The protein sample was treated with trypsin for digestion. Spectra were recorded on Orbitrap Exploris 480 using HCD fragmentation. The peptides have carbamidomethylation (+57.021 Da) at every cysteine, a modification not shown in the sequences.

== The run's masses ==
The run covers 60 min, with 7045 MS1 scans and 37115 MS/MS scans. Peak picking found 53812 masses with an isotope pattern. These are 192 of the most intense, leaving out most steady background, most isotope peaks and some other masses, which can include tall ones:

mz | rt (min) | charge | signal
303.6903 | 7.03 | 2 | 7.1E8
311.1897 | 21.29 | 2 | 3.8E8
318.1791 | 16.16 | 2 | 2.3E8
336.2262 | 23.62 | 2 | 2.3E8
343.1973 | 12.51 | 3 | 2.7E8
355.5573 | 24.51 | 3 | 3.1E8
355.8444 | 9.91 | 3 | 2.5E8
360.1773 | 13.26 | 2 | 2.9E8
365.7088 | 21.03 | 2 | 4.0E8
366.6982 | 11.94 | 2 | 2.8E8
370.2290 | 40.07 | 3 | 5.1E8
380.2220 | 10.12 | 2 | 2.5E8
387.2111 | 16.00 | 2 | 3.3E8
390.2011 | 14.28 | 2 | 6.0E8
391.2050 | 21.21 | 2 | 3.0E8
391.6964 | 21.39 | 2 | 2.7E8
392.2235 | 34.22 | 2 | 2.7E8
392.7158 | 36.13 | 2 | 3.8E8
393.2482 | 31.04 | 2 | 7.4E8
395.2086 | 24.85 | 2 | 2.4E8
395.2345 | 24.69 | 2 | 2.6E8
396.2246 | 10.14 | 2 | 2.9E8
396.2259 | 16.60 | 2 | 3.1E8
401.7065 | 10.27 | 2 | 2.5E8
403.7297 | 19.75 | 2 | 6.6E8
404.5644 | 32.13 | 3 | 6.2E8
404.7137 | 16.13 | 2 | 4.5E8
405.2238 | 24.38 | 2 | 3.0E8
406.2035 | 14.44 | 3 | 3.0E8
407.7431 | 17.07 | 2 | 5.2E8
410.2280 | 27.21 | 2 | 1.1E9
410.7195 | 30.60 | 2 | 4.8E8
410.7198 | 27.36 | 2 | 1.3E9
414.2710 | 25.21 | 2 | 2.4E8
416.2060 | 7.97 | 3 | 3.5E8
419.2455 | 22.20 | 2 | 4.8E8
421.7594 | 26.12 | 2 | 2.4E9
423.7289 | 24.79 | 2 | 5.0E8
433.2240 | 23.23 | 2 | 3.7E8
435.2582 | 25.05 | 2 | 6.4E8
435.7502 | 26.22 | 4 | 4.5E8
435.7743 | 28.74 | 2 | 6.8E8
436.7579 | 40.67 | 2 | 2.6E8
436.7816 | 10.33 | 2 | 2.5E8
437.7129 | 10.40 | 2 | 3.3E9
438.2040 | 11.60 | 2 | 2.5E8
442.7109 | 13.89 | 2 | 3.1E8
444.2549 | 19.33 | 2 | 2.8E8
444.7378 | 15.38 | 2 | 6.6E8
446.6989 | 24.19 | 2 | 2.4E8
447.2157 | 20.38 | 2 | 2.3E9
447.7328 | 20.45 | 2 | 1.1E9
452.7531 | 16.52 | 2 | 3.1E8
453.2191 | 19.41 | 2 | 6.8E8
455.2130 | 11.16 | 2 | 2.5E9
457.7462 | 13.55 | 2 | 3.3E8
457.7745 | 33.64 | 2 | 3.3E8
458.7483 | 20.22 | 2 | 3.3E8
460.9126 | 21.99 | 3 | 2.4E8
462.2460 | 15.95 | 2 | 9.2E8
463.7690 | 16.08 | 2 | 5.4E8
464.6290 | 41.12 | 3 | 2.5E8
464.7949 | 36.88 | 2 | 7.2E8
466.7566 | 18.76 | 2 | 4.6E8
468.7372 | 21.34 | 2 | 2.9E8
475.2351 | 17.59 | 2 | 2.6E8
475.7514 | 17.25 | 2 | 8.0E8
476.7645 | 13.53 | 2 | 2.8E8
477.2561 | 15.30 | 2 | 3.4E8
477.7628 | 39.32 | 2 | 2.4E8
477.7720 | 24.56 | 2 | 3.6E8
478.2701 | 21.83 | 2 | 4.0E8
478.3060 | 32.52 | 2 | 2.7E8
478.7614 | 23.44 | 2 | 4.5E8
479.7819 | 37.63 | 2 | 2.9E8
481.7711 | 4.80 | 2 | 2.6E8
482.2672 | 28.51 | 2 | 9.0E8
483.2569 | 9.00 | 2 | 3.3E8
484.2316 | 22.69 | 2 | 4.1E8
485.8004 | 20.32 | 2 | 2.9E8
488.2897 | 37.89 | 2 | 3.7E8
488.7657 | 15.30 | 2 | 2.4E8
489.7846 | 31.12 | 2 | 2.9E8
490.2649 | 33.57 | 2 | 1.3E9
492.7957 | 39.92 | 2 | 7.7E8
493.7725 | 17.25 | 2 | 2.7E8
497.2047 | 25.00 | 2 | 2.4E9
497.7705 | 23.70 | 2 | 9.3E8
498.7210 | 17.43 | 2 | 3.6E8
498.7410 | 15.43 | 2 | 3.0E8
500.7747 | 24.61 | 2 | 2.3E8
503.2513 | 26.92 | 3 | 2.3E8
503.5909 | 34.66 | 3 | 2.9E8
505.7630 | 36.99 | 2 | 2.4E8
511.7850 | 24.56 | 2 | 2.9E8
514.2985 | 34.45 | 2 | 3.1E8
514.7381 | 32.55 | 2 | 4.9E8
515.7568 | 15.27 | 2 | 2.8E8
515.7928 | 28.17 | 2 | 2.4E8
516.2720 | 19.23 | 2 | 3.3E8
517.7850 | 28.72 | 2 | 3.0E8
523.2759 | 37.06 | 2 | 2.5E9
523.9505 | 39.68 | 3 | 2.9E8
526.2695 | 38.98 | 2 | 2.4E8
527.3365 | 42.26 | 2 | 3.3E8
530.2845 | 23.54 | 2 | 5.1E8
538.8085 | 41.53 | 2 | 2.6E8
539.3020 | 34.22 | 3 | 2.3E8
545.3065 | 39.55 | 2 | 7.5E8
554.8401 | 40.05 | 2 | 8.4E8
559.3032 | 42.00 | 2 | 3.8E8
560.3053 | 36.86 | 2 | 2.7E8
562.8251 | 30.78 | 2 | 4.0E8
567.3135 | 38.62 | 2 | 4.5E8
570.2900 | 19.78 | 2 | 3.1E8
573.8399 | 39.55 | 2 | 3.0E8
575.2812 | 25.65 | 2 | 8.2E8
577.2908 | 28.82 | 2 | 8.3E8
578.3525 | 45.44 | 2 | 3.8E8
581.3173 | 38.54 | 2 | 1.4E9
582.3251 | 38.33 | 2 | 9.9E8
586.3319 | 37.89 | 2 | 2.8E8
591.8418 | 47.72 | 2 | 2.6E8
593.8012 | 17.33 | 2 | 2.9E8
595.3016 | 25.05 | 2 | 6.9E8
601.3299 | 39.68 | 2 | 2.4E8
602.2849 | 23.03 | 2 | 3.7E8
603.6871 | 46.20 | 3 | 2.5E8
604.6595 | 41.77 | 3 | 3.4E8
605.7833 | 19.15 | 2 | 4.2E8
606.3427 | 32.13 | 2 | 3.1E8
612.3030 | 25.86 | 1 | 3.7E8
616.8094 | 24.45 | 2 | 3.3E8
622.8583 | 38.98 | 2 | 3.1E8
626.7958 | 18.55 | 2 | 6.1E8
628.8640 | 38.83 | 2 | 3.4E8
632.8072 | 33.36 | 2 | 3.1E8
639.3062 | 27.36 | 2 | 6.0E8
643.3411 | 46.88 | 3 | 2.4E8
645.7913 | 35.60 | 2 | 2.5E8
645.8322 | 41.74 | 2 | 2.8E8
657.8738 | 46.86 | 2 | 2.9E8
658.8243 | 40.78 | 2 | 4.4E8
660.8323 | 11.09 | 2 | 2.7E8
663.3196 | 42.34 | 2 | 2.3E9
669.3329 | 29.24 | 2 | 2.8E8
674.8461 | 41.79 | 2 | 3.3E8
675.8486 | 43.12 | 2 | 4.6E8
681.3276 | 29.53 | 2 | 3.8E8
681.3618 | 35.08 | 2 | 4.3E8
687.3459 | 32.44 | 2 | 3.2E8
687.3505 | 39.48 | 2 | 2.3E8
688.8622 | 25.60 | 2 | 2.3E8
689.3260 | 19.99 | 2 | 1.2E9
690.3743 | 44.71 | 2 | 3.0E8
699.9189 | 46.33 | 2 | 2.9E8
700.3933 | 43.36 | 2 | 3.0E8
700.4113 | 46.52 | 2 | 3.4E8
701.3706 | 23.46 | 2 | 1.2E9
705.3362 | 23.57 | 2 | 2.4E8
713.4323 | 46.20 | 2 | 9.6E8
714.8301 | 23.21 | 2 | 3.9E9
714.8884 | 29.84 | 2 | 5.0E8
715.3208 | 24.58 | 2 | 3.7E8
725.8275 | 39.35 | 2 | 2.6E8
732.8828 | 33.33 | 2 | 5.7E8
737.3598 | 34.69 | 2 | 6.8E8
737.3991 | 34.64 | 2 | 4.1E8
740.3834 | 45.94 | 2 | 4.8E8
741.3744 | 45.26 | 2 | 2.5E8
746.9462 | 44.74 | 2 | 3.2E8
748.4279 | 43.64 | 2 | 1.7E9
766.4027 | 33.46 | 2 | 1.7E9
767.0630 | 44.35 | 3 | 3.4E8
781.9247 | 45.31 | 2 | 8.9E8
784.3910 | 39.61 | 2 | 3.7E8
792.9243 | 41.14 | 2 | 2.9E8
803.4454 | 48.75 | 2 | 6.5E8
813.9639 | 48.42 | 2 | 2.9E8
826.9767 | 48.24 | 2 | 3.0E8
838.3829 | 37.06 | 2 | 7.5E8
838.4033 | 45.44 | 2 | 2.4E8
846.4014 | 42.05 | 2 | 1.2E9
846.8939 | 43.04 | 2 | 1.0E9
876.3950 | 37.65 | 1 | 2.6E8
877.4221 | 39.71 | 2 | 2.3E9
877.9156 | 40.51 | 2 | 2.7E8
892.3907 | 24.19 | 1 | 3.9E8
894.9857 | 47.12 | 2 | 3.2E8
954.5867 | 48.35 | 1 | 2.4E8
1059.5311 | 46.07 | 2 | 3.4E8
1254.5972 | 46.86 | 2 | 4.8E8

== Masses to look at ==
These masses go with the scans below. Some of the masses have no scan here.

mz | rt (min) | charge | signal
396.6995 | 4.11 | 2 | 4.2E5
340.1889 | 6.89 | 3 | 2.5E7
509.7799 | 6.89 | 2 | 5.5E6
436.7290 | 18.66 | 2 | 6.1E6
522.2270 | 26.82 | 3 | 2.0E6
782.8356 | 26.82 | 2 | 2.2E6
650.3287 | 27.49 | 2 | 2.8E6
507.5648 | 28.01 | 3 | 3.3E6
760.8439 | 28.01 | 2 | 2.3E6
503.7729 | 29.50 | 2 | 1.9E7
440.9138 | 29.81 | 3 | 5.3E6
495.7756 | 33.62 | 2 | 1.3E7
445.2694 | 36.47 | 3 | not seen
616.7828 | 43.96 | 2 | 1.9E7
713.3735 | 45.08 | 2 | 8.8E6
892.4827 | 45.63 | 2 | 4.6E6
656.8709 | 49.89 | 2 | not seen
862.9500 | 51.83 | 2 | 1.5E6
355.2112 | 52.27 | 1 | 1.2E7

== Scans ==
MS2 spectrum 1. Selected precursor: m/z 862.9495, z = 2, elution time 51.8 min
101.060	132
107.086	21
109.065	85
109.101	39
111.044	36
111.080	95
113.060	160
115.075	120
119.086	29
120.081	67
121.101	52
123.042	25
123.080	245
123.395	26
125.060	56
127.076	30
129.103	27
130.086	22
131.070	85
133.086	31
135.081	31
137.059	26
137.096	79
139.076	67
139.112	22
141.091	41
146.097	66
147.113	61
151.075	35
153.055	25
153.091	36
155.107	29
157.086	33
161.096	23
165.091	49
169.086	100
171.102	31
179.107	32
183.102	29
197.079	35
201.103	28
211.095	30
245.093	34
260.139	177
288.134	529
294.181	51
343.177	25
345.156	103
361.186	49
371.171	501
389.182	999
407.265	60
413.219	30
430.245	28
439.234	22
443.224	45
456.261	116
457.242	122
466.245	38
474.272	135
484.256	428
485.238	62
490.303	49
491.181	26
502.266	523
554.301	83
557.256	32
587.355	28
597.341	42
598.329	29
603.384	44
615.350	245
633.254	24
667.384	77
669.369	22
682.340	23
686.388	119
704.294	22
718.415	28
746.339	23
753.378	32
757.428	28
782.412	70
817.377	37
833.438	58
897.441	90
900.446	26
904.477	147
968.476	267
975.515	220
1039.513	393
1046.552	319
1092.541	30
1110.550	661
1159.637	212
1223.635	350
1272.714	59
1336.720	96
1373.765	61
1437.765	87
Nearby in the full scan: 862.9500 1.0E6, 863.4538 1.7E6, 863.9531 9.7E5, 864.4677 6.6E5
Likeliest peptide: (+26)-FNTLLAAADDLM(ox)LFK 85%
Peak labels: 120.081 = immonium F; 129.103 = y(1)-H2O; 130.086 = y(1)-NH3; 146.097 = a(1); 147.113 = y(1); 260.139 = a(2); 288.134 = b(2); 294.181 = y(2); 361.186 = a(3); 371.171 = b(3)-H2O; 389.182 = b(3); 407.265 = y(3); 474.272 = a(4); 484.256 = b(4)-H2O; 485.238 = b(4)-NH3; 490.303 = y(4)-CH4SO; 491.181 = int DDLM(ox); 502.266 = b(4); 554.301 = y(4); 587.355 = a(5); 597.341 = b(5)-H2O; 598.329 = b(5)-NH3; 603.384 = y(5)-CH4SO; 615.350 = b(5); 667.384 = y(5); 686.388 = b(6); 718.415 = y(6)-CH4SO; 757.428 = b(7); 782.412 = y(6); 833.438 = y(7)-CH4SO; 897.441 = y(7); 904.477 = y(8)-CH4SO; 968.476 = y(8); 975.515 = y(9)-CH4SO; 1039.513 = y(9); 1046.552 = y(10)-CH4SO; 1092.541 = y(10)-H2O; 1110.550 = y(10); 1159.637 = y(11)-CH4SO; 1223.635 = y(11); 1272.714 = y(12)-CH4SO; 1336.720 = y(12); 1373.765 = y(13)-CH4SO; 1437.765 = y(13)

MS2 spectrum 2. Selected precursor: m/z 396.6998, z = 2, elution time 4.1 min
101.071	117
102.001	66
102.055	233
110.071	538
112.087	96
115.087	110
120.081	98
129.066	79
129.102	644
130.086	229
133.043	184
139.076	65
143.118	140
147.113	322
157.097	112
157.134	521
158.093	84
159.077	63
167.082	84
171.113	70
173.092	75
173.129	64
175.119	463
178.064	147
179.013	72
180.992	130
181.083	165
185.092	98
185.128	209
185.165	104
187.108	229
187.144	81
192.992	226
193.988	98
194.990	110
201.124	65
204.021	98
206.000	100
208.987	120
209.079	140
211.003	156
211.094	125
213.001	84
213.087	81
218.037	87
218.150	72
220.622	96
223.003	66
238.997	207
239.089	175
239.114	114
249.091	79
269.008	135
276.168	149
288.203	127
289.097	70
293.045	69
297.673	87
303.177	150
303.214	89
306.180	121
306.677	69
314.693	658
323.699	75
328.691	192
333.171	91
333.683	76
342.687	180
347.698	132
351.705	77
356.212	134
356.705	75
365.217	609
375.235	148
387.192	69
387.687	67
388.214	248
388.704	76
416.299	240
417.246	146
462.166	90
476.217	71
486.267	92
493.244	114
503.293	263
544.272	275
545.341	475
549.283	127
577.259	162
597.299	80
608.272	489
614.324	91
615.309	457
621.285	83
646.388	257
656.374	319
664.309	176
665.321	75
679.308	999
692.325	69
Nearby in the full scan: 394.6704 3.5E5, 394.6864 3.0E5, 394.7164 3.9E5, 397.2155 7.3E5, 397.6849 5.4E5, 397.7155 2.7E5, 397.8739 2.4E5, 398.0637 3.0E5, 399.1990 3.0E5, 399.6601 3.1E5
Likeliest peptide: IADQM(ox)AK 98%
Peak labels: 101.071 = immonium Q; 129.102 = y(1)-H2O; 130.086 = y(1)-NH3; 147.113 = y(1); 157.134 = a(2); 185.128 = b(2); 201.124 = y(2)-NH3; 218.150 = y(2); 476.217 = y(4)-NH3; 493.244 = y(4); 544.272 = y(5)-CH4SO; 608.272 = y(5); 615.309 = y(6)-CH4SO; 679.308 = y(6)

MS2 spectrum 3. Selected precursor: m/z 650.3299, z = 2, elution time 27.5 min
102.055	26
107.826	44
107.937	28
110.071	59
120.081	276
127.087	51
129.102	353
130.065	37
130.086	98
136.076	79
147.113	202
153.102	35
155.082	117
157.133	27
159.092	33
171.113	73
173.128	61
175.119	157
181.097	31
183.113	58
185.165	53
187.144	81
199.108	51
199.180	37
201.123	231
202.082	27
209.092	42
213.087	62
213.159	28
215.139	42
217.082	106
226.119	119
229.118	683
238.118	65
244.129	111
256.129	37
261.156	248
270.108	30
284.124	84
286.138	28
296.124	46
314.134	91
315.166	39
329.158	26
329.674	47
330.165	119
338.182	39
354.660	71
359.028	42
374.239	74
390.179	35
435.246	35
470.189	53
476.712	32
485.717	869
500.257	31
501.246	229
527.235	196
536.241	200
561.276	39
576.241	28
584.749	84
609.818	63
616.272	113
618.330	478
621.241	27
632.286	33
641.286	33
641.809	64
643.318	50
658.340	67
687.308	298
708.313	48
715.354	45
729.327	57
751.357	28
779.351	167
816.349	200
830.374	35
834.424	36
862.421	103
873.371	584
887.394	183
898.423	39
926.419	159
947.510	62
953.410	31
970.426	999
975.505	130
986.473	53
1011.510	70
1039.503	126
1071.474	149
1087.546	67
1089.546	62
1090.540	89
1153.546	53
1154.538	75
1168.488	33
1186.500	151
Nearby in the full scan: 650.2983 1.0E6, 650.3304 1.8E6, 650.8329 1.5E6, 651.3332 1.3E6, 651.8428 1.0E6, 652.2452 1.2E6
Likeliest peptide: RFQEM(ox)AFLNK 99%
Peak labels: 102.055 = immonium E; 120.081 = immonium F; 129.102 = y(1)-H2O; 130.086 = y(1)-NH3; 147.113 = y(1); 244.129 = y(2)-NH3; 261.156 = y(2); 354.660 = b(5)++; 374.239 = y(3); 390.179 = b(6)++; 561.276 = b(4); 618.330 = prec-CH4SO++; 708.313 = b(5); 715.354 = b(6)-CH4SO; 751.357 = a(6); 779.351 = b(6); 862.421 = b(7)-CH4SO; 898.423 = a(7); 926.419 = b(7); 975.505 = b(8)-CH4SO; 1011.510 = a(8); 1039.503 = b(8); 1089.546 = b(9)-CH4SO; 1153.546 = b(9)
Likely also present: IDTPGEADYYR, 2+, precursor 650.30. Ions: 175.119 = y(1); 229.118 = b(2); 330.165 = b(3); 338.182 = y(2); 501.246 = y(3); 616.272 = y(4); 687.308 = y(5); 816.349 = y(6); 873.371 = y(7); 970.426 = y(8); 1071.474 = y(9); 1186.500 = y(10)

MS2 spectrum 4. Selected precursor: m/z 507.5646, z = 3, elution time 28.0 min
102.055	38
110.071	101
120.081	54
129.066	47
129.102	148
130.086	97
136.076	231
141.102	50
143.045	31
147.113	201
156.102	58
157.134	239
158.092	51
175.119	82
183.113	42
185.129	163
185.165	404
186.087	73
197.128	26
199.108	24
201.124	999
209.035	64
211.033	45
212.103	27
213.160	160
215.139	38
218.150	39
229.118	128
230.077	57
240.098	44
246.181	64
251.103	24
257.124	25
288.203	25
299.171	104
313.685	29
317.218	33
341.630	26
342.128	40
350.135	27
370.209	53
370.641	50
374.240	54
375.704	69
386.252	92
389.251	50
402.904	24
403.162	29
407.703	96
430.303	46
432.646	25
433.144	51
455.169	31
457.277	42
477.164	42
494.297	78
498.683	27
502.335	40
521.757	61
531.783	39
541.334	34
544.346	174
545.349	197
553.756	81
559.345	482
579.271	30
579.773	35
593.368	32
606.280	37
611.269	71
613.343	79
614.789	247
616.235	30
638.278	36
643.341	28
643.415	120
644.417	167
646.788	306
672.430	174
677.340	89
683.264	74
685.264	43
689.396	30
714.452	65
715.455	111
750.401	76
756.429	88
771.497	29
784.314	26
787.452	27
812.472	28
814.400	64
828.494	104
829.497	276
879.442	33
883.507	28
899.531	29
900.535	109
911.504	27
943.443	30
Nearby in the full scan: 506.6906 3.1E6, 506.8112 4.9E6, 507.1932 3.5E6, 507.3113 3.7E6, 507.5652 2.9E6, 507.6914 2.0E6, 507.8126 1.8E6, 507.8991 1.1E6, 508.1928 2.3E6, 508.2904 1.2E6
Likeliest peptide: DIADYEHNQLM(ox)R 99%
Peak labels: 102.055 = immonium E; 110.071 = immonium H; 136.076 = immonium Y; 158.092 = y(1)-NH3; 175.119 = y(1); 201.124 = a(2); 229.118 = b(2); 350.135 = int ADY; 375.704 = y(6)-CH4SO++; 407.703 = y(6)++; 521.757 = y(8)-CH4SO++; 553.756 = y(8)++; 579.271 = y(9)-CH4SO++; 579.773 = y(9)-CH4SO++ iso1; 611.269 = y(9)++; 613.343 = y(5)-CH4SO; 614.789 = y(10)-CH4SO++; 638.278 = y(10)-NH3++; 646.788 = y(10)++; 677.340 = y(5); 750.401 = y(6)-CH4SO; 814.400 = y(6); 879.442 = y(7)-CH4SO; 943.443 = y(7)
Likely also present: LANAVGIGAVK, 2+, precursor 506.81. Ions: 147.113 = y(1); 185.129 = b(2); 246.181 = y(2); 299.171 = b(3); 317.218 = y(3); 370.209 = b(4); 374.240 = y(4); 544.346 = y(6); 643.415 = y(7); 714.452 = y(8); 828.494 = y(9); 899.531 = y(10)

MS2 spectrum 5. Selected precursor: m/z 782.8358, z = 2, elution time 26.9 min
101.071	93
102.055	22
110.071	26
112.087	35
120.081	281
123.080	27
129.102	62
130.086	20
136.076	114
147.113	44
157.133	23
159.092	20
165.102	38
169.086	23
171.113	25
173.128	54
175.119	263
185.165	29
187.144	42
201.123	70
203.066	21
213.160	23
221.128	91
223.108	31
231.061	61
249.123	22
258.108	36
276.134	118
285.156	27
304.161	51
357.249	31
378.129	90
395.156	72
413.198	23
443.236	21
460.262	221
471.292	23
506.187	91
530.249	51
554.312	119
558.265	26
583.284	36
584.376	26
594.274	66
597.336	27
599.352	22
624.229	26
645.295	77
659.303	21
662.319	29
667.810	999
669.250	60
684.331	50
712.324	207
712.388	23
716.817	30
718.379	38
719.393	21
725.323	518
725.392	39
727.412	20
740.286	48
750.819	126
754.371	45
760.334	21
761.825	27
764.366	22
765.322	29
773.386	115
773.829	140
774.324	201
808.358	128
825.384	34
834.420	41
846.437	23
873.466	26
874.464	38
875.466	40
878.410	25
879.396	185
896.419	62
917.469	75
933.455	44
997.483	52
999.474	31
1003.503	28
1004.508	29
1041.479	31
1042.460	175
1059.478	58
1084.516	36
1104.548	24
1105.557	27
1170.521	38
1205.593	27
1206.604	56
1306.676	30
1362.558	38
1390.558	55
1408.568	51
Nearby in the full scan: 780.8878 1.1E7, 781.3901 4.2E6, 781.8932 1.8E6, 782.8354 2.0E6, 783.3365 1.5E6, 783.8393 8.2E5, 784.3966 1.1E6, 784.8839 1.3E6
Likeliest peptide: DDFQYAYSDRER 99%
Peak labels: 101.071 = immonium Q; 102.055 = immonium E; 112.087 = immonium R-NH3; 120.081 = immonium F; 136.076 = immonium Y; 175.119 = y(1); 203.066 = a(2); 231.061 = b(2); 276.134 = int FQ; 304.161 = y(2); 378.129 = b(3); 413.198 = y(6)++; 443.236 = y(3)-NH3; 460.262 = y(3); 506.187 = b(4); 530.249 = y(8)++; 558.265 = y(4)-NH3; 594.274 = y(9)++; 645.295 = y(5)-NH3; 662.319 = y(5); 667.810 = y(10)++; 669.250 = b(5); 725.323 = y(11)++; 740.286 = b(6); 773.829 = prec-H2O++; 774.324 = prec-NH3++; 808.358 = y(6)-NH3; 825.384 = y(6); 878.410 = y(7)-H2O; 879.396 = y(7)-NH3; 896.419 = y(7); 1041.479 = y(8)-H2O; 1042.460 = y(8)-NH3; 1059.478 = y(8); 1170.521 = y(9)-NH3; 1362.558 = a(11); 1390.558 = b(11)

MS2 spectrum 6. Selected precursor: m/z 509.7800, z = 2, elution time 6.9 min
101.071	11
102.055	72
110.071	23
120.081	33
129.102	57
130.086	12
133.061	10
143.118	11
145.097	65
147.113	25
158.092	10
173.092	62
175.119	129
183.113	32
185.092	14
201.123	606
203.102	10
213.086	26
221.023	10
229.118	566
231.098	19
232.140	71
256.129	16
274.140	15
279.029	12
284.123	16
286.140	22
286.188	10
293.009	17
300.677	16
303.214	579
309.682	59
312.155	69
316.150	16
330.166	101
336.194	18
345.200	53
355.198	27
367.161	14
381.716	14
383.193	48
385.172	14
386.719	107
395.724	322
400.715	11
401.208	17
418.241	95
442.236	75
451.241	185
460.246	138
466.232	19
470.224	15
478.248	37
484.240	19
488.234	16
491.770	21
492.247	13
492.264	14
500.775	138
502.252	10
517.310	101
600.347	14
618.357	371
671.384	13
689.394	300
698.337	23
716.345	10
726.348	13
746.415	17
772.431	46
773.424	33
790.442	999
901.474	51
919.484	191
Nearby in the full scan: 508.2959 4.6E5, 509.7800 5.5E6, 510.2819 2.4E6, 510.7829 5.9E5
Likeliest peptide: VETATVDKR 99%
Peak labels: 102.055 = immonium E; 145.097 = int TA-CO; 158.092 = y(1)-NH3; 173.092 = int TA; 175.119 = y(1); 201.123 = a(2); 203.102 = int ET-CO; 213.086 = int ET-H2O; 229.118 = b(2); 231.098 = int ET; 256.129 = int TAT-H2O; 274.140 = int TAT; 286.188 = y(2)-NH3; 300.677 = y(5)-H2O++; 303.214 = y(2); 309.682 = y(5)++; 312.155 = b(3)-H2O; 316.150 = int TVD; 330.166 = b(3); 336.194 = y(6)-H2O++; 345.200 = y(6)++; 383.193 = b(4)-H2O; 386.719 = y(7)-H2O++; 395.724 = y(7)++; 401.208 = b(4); 418.241 = y(3); 451.241 = y(8)-H2O++; 460.246 = y(8)++; 484.240 = b(5)-H2O; 500.775 = prec-H2O++; 502.252 = b(5); 517.310 = y(4); 600.347 = y(5)-H2O; 618.357 = y(5); 671.384 = y(6)-H2O; 689.394 = y(6); 698.337 = b(7)-H2O; 716.345 = b(7); 772.431 = y(7)-H2O; 790.442 = y(7); 901.474 = y(8)-H2O; 919.484 = y(8)

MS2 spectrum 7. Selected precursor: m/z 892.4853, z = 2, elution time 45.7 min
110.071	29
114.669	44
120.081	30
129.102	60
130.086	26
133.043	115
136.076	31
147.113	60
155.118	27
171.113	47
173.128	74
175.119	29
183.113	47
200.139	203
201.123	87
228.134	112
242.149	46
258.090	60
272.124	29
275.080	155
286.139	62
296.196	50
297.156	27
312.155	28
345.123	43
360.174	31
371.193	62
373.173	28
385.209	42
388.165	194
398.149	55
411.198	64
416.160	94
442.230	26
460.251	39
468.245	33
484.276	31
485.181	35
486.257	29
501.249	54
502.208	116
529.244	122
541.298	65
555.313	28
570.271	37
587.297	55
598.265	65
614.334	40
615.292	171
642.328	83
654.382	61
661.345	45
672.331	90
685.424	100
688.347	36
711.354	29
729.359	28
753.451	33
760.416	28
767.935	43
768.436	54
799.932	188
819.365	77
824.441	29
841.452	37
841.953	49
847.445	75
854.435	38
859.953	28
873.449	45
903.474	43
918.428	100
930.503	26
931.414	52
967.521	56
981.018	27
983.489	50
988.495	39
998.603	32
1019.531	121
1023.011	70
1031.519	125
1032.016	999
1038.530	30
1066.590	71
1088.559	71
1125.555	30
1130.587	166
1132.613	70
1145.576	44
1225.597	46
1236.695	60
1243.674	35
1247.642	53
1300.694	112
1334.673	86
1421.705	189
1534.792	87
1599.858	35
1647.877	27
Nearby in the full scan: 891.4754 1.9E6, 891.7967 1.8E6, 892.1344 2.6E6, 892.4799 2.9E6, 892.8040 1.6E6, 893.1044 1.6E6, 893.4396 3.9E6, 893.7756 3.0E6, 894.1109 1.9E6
Likeliest peptide: VAAELGIVLVM(ox)PDTSPR 99%
Peak labels: 171.113 = b(2); 175.119 = y(1); 242.149 = b(3); 371.193 = b(4); 460.251 = y(4); 484.276 = b(5); 541.298 = b(6); 654.382 = b(7); 672.331 = y(6); 753.451 = b(8); 819.365 = y(7); 854.435 = y(8)-CH4SO; 918.428 = y(8); 967.521 = y(9)-CH4SO; 1031.519 = y(9); 1066.590 = y(10)-CH4SO; 1130.587 = y(10); 1236.695 = y(12)-CH4SO; 1243.674 = y(11); 1300.694 = y(12)

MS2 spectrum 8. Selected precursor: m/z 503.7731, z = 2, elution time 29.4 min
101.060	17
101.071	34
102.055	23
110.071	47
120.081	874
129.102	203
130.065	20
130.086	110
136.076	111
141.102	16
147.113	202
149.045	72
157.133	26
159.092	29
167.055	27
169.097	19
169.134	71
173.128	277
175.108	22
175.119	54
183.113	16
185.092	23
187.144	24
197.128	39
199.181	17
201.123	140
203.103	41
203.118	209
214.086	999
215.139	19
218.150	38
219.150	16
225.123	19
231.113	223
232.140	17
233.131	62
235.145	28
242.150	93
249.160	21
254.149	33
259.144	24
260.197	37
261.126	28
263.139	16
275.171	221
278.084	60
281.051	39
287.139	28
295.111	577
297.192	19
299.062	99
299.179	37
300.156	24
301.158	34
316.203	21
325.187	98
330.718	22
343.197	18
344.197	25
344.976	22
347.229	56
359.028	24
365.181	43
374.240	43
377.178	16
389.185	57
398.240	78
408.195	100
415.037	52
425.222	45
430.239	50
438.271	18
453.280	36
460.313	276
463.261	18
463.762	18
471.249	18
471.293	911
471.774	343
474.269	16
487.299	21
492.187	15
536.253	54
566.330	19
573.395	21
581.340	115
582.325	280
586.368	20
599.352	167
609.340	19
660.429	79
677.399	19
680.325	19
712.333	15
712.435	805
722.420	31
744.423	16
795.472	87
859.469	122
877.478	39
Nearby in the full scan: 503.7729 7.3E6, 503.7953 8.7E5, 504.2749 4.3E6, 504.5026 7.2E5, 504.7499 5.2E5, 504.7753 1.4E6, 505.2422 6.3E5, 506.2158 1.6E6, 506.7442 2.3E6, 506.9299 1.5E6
Likeliest peptide: FM(ox)IQPVGAK 99%
Peak labels: 101.071 = immonium Q; 120.081 = immonium F; 129.102 = y(1)-H2O; 130.086 = y(1)-NH3; 147.113 = y(1); 169.134 = int PV-CO; 197.128 = int PV; 201.123 = y(2)-NH3; 218.150 = y(2); 231.113 = b(2)-CH4SO; 233.131 = int M(ox)I-CO; 242.150 = int IQ; 254.149 = int PVG; 261.126 = int M(ox)I; 275.171 = y(3); 295.111 = b(2); 325.187 = int QPV; 344.197 = b(3)-CH4SO; 374.240 = y(4); 389.185 = int M(ox)IQ; 398.240 = y(8)-CH4SO++; 408.195 = b(3); 430.239 = y(8)++; 438.271 = int IQPV; 471.293 = y(5); 471.774 = prec-CH4SO++; 536.253 = b(4); 582.325 = y(6)-NH3; 599.352 = y(6); 712.435 = y(7); 795.472 = y(8)-CH4SO; 859.469 = y(8)

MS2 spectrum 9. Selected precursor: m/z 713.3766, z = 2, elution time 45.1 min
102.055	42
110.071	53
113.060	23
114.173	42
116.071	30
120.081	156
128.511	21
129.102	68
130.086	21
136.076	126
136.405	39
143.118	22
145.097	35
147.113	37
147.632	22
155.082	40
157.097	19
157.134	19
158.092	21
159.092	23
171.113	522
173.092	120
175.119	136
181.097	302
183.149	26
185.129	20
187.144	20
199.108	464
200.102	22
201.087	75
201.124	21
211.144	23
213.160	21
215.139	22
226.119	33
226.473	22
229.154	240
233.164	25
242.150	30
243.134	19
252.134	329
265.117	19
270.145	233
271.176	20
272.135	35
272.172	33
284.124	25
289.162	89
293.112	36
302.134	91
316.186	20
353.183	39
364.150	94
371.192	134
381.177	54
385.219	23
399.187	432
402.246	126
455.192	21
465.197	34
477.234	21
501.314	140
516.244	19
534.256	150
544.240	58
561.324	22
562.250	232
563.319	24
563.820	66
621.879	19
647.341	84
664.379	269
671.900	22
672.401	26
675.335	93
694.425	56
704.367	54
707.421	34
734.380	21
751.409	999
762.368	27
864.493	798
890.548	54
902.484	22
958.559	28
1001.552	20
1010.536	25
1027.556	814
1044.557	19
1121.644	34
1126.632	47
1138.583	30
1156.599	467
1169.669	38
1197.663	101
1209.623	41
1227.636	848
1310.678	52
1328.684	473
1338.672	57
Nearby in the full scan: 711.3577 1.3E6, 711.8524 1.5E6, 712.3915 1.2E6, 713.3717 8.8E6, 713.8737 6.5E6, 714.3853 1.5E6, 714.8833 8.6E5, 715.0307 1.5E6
Likeliest peptide: PTAEYLSYVLNR 90%
Peak labels: 102.055 = immonium E; 136.076 = immonium Y; 145.097 = int TA-CO; 155.082 = int TA-H2O; 158.092 = y(1)-NH3; 171.113 = a(2); 173.092 = int TA; 175.119 = y(1); 181.097 = b(2)-H2O; 199.108 = b(2); 201.087 = int AE; 201.124 = int LS; 213.160 = int VL; 242.150 = a(3); 252.134 = b(3)-H2O; 265.117 = int EY-CO; 270.145 = b(3); 272.135 = y(2)-NH3; 284.124 = int TAE-H2O; 289.162 = y(2); 293.112 = int EY; 302.134 = int TAE; 364.150 = int AEY; 371.192 = a(4); 381.177 = b(4)-H2O; 385.219 = y(3)-NH3; 399.187 = b(4); 402.246 = y(3); 465.197 = int TAEY; 477.234 = int AEYL; 501.314 = y(4); 534.256 = a(5); 544.240 = b(5)-H2O; 562.250 = b(5); 647.341 = a(6); 664.379 = y(5); 675.335 = b(6); 704.367 = prec-H2O++; 734.380 = y(6)-NH3; 751.409 = y(6); 762.368 = b(7); 864.493 = y(7); 1010.536 = y(8)-NH3; 1027.556 = y(8); 1138.583 = y(9)-H2O; 1156.599 = y(9); 1209.623 = y(10)-H2O; 1227.636 = y(10); 1310.678 = y(11)-H2O; 1328.684 = y(11)

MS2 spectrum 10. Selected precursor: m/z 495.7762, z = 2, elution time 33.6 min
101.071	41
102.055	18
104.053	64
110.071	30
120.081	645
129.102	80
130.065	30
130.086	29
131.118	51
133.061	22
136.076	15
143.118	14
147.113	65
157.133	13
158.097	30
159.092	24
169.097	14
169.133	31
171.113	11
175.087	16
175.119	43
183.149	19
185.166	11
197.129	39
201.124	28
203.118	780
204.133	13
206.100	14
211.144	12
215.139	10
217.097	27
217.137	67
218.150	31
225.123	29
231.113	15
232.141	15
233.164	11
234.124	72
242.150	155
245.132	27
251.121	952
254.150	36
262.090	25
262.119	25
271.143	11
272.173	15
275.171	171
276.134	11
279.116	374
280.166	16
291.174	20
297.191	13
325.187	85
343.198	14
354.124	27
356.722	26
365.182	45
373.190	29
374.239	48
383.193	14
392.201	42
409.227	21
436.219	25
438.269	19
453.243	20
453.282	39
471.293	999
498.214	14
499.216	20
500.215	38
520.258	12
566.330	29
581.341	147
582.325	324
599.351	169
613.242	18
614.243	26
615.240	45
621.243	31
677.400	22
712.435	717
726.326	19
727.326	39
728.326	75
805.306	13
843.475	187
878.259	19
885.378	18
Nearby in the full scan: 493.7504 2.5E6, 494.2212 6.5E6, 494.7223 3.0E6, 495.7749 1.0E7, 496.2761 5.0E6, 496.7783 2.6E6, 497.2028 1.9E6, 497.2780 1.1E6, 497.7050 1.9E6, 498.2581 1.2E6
Relative to scan 8, this peptide measures about 15.99 Da lighter. The peaks in common include that scan's y(1), y(2), y(3), y(4), y(5), y(6) and y(7). Moved by the same mass: that scan's b(2) to 279.116, b(3) to 392.201, b(4) to 520.258, y(8) to 843.475.
Likeliest peptide: FMIQPVGAK 99%
Peak labels: 101.071 = immonium Q; 104.053 = immonium M; 120.081 = immonium F; 129.102 = y(1)-H2O; 130.086 = y(1)-NH3; 147.113 = y(1); 169.133 = int PV-CO; 197.129 = int PV; 201.124 = y(2)-NH3; 217.137 = int MI-CO; 218.150 = y(2); 242.150 = int IQ; 245.132 = int MI; 251.121 = a(2); 254.150 = int PVG; 275.171 = y(3); 279.116 = b(2); 325.187 = int QPV; 356.722 = y(7)++; 373.190 = int MIQ; 374.239 = y(4); 392.201 = b(3); 438.269 = int IQPV; 471.293 = y(5); 520.258 = b(4); 582.325 = y(6)-NH3; 599.351 = y(6); 712.435 = y(7); 843.475 = y(8)

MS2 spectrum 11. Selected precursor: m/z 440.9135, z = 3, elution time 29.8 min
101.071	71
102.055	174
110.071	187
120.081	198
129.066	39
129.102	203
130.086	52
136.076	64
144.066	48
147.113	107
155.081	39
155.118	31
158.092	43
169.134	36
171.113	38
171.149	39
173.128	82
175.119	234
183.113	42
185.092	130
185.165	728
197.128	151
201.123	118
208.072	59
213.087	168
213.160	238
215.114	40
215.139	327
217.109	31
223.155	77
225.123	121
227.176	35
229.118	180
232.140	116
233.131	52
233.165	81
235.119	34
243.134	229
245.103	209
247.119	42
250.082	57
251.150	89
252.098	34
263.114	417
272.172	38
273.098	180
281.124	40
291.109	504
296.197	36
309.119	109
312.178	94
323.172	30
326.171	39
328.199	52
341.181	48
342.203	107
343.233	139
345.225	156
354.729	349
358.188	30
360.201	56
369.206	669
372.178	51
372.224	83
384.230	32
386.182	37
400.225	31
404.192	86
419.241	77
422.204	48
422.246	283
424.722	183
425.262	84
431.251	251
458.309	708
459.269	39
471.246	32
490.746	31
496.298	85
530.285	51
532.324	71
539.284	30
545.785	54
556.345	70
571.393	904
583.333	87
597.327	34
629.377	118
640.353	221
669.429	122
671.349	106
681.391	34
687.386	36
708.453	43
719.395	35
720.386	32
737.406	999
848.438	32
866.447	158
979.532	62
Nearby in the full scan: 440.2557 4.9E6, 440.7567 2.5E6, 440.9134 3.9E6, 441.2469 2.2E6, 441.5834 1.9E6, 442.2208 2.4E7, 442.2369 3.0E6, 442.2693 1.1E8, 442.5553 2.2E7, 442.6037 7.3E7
Likeliest peptide: IVELEPGSAIHR 99%
Peak labels: 102.055 = immonium E; 110.071 = immonium H; 158.092 = y(1)-NH3; 175.119 = y(1); 185.165 = a(2); 213.160 = b(2); 312.178 = y(2); 342.203 = b(3); 360.201 = y(7)-H2O++; 369.206 = y(7)++; 372.178 = int ELE; 424.722 = y(8)-H2O++; 425.262 = y(3); 471.246 = int VELE; 496.298 = y(4); 545.785 = y(10)-H2O++; 583.333 = y(5); 640.353 = y(6); 719.395 = y(7)-H2O; 720.386 = b(7)-H2O; 737.406 = y(7); 848.438 = y(8)-H2O; 866.447 = y(8); 979.532 = y(9)

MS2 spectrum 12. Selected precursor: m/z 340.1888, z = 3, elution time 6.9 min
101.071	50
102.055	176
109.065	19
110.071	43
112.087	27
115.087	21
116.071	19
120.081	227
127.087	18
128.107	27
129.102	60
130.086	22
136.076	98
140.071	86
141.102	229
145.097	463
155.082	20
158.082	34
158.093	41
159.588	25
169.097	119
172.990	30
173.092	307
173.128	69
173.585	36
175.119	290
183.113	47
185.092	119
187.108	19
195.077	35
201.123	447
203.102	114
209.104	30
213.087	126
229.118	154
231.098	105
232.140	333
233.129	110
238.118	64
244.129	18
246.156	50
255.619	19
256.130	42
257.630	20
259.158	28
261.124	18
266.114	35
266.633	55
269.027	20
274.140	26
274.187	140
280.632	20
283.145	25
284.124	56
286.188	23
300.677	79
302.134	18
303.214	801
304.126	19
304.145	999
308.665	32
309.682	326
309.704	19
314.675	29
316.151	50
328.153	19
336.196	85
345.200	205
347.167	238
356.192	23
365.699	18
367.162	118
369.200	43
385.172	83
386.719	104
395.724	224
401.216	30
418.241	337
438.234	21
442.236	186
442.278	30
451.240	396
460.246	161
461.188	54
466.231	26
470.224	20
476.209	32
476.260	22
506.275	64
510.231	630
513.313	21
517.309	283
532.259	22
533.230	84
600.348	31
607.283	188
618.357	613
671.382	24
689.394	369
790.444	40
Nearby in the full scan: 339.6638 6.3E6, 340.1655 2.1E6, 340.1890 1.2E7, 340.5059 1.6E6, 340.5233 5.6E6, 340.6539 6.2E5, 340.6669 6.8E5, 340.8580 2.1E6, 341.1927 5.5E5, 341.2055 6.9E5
Same neutral mass as scan 6, at another charge and at about the same time. Recurring here: scan 6's y(4), y(5), y(5)++, y(6), y(6)++, y(7), y(7)++ and y(8)++.
Likeliest peptide: VETATVDKR 99%
Peak labels: 102.055 = immonium E; 112.087 = immonium R-NH3; 145.097 = int TA-CO; 155.082 = int TA-H2O; 158.093 = y(1)-NH3; 173.092 = int TA; 175.119 = y(1); 201.123 = a(2); 203.102 = int ET-CO; 213.087 = int ET-H2O; 229.118 = b(2); 231.098 = int ET; 244.129 = int DK; 256.130 = int TAT-H2O; 259.158 = y(4)++; 274.140 = int TAT; 284.124 = int ETA-H2O; 286.188 = y(2)-NH3; 300.677 = y(5)-H2O++; 302.134 = int ETA; 303.214 = y(2); 309.682 = y(5)++; 316.151 = int TVD; 336.196 = y(6)-H2O++; 345.200 = y(6)++; 386.719 = y(7)-H2O++; 395.724 = y(7)++; 401.216 = y(3)-NH3; 418.241 = y(3); 451.240 = y(8)-H2O++; 460.246 = y(8)++; 517.309 = y(4); 600.348 = y(5)-H2O; 618.357 = y(5); 671.382 = y(6)-H2O; 689.394 = y(6); 790.444 = y(7)

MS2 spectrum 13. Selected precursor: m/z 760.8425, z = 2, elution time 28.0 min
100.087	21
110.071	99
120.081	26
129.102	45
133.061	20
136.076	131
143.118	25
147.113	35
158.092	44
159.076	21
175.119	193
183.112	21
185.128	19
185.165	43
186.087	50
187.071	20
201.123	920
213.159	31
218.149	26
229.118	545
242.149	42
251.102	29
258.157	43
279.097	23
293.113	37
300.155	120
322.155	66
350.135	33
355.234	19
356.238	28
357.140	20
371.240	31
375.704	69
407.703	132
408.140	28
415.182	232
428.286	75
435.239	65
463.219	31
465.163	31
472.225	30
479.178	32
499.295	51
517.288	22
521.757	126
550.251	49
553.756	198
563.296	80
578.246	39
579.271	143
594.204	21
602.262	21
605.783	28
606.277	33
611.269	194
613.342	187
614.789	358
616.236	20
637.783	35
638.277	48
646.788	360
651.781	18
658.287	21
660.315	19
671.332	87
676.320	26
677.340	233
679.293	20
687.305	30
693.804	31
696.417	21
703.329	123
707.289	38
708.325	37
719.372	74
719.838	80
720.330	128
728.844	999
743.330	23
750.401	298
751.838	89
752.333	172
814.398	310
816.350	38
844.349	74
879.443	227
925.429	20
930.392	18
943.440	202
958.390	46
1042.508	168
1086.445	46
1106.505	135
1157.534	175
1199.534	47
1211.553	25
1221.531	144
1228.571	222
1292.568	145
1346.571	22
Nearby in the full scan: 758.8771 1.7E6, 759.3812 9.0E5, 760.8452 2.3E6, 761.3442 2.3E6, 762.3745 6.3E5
The same neutral mass as scan 4, at another charge and at about the same time. Shared peaks include that scan's y(1), y(5), y(6), y(6)++, y(7), y(8)++, y(9)++ and y(10)++.
Likeliest peptide: DIADYEHNQLM(ox)R 99%
Peak labels: 110.071 = immonium H; 136.076 = immonium Y; 158.092 = y(1)-NH3; 159.076 = int AD-CO; 175.119 = y(1); 185.128 = int IA; 187.071 = int AD; 201.123 = a(2); 229.118 = b(2); 242.149 = int QL; 251.102 = int DY-CO; 258.157 = y(2)-CH4SO; 279.097 = int DY; 293.113 = int YE; 300.155 = b(3); 322.155 = y(2); 350.135 = int ADY; 371.240 = y(3)-CH4SO; 375.704 = y(6)-CH4SO++; 407.703 = y(6)++; 408.140 = int DYE; 415.182 = b(4); 435.239 = y(3); 463.219 = y(7)-H2O++; 472.225 = y(7)++; 479.178 = int ADYE; 499.295 = y(4)-CH4SO; 521.757 = y(8)-CH4SO++; 550.251 = a(5); 553.756 = y(8)++; 563.296 = y(4); 578.246 = b(5); 579.271 = y(9)-CH4SO++; 602.262 = y(9)-H2O++; 611.269 = y(9)++; 613.342 = y(5)-CH4SO; 614.789 = y(10)-CH4SO++; 637.783 = y(10)-H2O++; 638.277 = y(10)-NH3++; 646.788 = y(10)++; 660.315 = y(5)-NH3; 671.332 = y(11)-CH4SO++; 677.340 = y(5); 679.293 = a(6); 703.329 = y(11)++; 707.289 = b(6); 728.844 = prec-CH4SO++; 750.401 = y(6)-CH4SO; 751.838 = prec-H2O++; 752.333 = prec-NH3++; 814.398 = y(6); 816.350 = a(7); 844.349 = b(7); 879.443 = y(7)-CH4SO; 925.429 = y(7)-H2O; 930.392 = a(8); 943.440 = y(7); 958.390 = b(8); 1042.508 = y(8)-CH4SO; 1086.445 = b(9); 1106.505 = y(8); 1157.534 = y(9)-CH4SO; 1199.534 = b(10); 1221.531 = y(9); 1228.571 = y(10)-CH4SO; 1292.568 = y(10); 1346.571 = b(11)

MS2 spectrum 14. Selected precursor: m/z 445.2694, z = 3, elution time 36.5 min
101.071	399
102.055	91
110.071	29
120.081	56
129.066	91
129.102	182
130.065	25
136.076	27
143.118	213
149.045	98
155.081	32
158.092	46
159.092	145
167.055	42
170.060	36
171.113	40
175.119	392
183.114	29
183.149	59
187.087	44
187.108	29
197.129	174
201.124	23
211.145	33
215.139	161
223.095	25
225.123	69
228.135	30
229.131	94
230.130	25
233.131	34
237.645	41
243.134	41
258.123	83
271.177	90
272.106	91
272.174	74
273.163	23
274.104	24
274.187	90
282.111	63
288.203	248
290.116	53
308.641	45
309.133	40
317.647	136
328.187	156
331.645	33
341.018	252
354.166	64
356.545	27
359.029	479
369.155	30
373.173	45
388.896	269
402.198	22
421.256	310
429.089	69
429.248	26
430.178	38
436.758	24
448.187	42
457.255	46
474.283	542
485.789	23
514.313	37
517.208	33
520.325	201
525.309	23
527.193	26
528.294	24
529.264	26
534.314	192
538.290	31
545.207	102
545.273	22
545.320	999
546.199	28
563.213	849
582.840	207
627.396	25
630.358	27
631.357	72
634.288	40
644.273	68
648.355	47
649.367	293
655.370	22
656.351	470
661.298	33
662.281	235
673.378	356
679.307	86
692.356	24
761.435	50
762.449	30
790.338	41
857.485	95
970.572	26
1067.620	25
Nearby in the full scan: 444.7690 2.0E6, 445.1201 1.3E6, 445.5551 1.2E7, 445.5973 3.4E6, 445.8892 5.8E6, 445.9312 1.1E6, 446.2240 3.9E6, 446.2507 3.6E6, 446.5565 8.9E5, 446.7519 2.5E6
Likeliest peptide: no reliable match

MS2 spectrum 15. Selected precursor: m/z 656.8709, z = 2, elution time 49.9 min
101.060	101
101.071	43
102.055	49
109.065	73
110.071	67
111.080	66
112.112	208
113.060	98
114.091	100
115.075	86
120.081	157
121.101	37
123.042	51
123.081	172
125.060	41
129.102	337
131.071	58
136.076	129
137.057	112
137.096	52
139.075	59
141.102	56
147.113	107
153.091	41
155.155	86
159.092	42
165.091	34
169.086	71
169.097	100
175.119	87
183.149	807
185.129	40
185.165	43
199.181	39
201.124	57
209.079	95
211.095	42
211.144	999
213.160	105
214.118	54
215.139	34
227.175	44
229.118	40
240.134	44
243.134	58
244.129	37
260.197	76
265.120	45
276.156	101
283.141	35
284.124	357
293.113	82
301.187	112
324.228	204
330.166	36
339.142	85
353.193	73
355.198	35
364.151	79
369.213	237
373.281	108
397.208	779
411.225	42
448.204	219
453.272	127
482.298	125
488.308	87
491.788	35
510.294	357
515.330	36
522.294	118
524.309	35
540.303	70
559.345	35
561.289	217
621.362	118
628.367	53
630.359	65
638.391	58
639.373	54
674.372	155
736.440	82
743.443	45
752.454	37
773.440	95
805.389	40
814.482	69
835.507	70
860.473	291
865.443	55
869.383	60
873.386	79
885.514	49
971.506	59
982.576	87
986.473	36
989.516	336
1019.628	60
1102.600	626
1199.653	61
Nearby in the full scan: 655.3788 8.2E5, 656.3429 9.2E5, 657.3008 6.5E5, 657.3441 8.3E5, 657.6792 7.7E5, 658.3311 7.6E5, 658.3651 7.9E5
Likeliest peptide: (+26)-IALESVLLGDKE 65%
Peak labels: 102.055 = immonium E; 112.112 = a(1); 183.149 = a(2); 185.129 = int AL; 185.165 = int VL-CO; 199.181 = int LL-CO; 211.144 = b(2); 213.160 = int VL; 215.139 = int LE-CO; 227.175 = int LL; 243.134 = int LE; 244.129 = int DK; 276.156 = y(2); 324.228 = b(3); 330.166 = int LES; 448.204 = y(4); 453.272 = b(4); 522.294 = b(5)-H2O; 540.303 = b(5); 561.289 = y(5); 621.362 = b(6)-H2O; 639.373 = b(6); 674.372 = y(6); 752.454 = b(7); 773.440 = y(7); 860.473 = y(8); 971.506 = y(9)-H2O; 989.516 = y(9); 1102.600 = y(10)

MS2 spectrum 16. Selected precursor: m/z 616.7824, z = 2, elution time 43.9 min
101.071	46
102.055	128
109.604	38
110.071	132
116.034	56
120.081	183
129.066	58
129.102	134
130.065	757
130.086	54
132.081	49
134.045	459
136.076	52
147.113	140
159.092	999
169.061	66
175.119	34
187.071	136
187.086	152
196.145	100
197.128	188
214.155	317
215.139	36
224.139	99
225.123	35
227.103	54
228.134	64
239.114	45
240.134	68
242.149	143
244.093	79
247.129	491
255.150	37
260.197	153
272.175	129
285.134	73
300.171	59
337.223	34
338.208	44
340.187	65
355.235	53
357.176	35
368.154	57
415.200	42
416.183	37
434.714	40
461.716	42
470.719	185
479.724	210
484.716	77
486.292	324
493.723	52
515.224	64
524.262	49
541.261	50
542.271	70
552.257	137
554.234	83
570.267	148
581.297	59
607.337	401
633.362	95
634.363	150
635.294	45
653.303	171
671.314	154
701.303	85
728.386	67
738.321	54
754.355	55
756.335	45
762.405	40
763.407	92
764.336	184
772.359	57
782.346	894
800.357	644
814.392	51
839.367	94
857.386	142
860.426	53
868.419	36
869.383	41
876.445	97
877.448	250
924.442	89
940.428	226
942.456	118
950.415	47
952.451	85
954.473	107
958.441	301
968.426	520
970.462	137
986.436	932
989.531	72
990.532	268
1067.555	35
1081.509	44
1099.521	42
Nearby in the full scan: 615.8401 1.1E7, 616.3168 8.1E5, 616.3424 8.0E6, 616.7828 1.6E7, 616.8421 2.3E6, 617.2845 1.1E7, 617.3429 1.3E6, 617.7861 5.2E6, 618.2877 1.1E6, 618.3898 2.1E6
Likeliest peptide: EGVFHTEWLD 98%
Peak labels: 102.055 = a(1); 110.071 = immonium H; 116.034 = y(1)-H2O; 120.081 = immonium F; 134.045 = y(1); 159.092 = immonium W; 169.061 = b(2)-H2O; 187.071 = b(2); 239.114 = int HT; 247.129 = y(2); 272.175 = int WL-CO; 285.134 = int FH; 300.171 = int WL; 368.154 = int HTE; 415.200 = b(4)-H2O; 484.716 = b(8)-H2O++; 493.723 = b(8)++; 515.224 = int FHTE; 541.261 = b(9)-H2O++; 542.271 = a(5); 552.257 = y(9)++; 554.234 = int HTEW; 570.267 = b(5); 653.303 = b(6)-H2O; 671.314 = b(6); 772.359 = a(7); 782.346 = b(7)-H2O; 800.357 = b(7); 958.441 = a(8); 968.426 = b(8)-H2O; 986.436 = b(8); 1081.509 = b(9)-H2O; 1099.521 = b(9)

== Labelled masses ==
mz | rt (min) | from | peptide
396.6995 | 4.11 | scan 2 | IADQM(ox)AK
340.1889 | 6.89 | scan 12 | VETATVDKR
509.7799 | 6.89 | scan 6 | VETATVDKR
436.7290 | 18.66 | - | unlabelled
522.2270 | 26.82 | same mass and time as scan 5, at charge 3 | DDFQYAYSDRER
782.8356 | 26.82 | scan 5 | DDFQYAYSDRER
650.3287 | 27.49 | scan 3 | RFQEM(ox)AFLNK
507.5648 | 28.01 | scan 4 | DIADYEHNQLM(ox)R
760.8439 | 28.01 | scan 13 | DIADYEHNQLM(ox)R
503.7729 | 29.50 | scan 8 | FM(ox)IQPVGAK
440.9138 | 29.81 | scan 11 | IVELEPGSAIHR
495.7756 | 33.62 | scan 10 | FMIQPVGAK
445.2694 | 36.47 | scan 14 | unlabelled
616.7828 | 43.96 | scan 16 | EGVFHTEWLD
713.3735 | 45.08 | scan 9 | PTAEYLSYVLNR
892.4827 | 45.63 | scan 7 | VAAELGIVLVM(ox)PDTSPR
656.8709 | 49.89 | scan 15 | (+26)-IALESVLLGDKE (uncertain)
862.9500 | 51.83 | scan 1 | (+26)-FNTLLAAADDLM(ox)LFK
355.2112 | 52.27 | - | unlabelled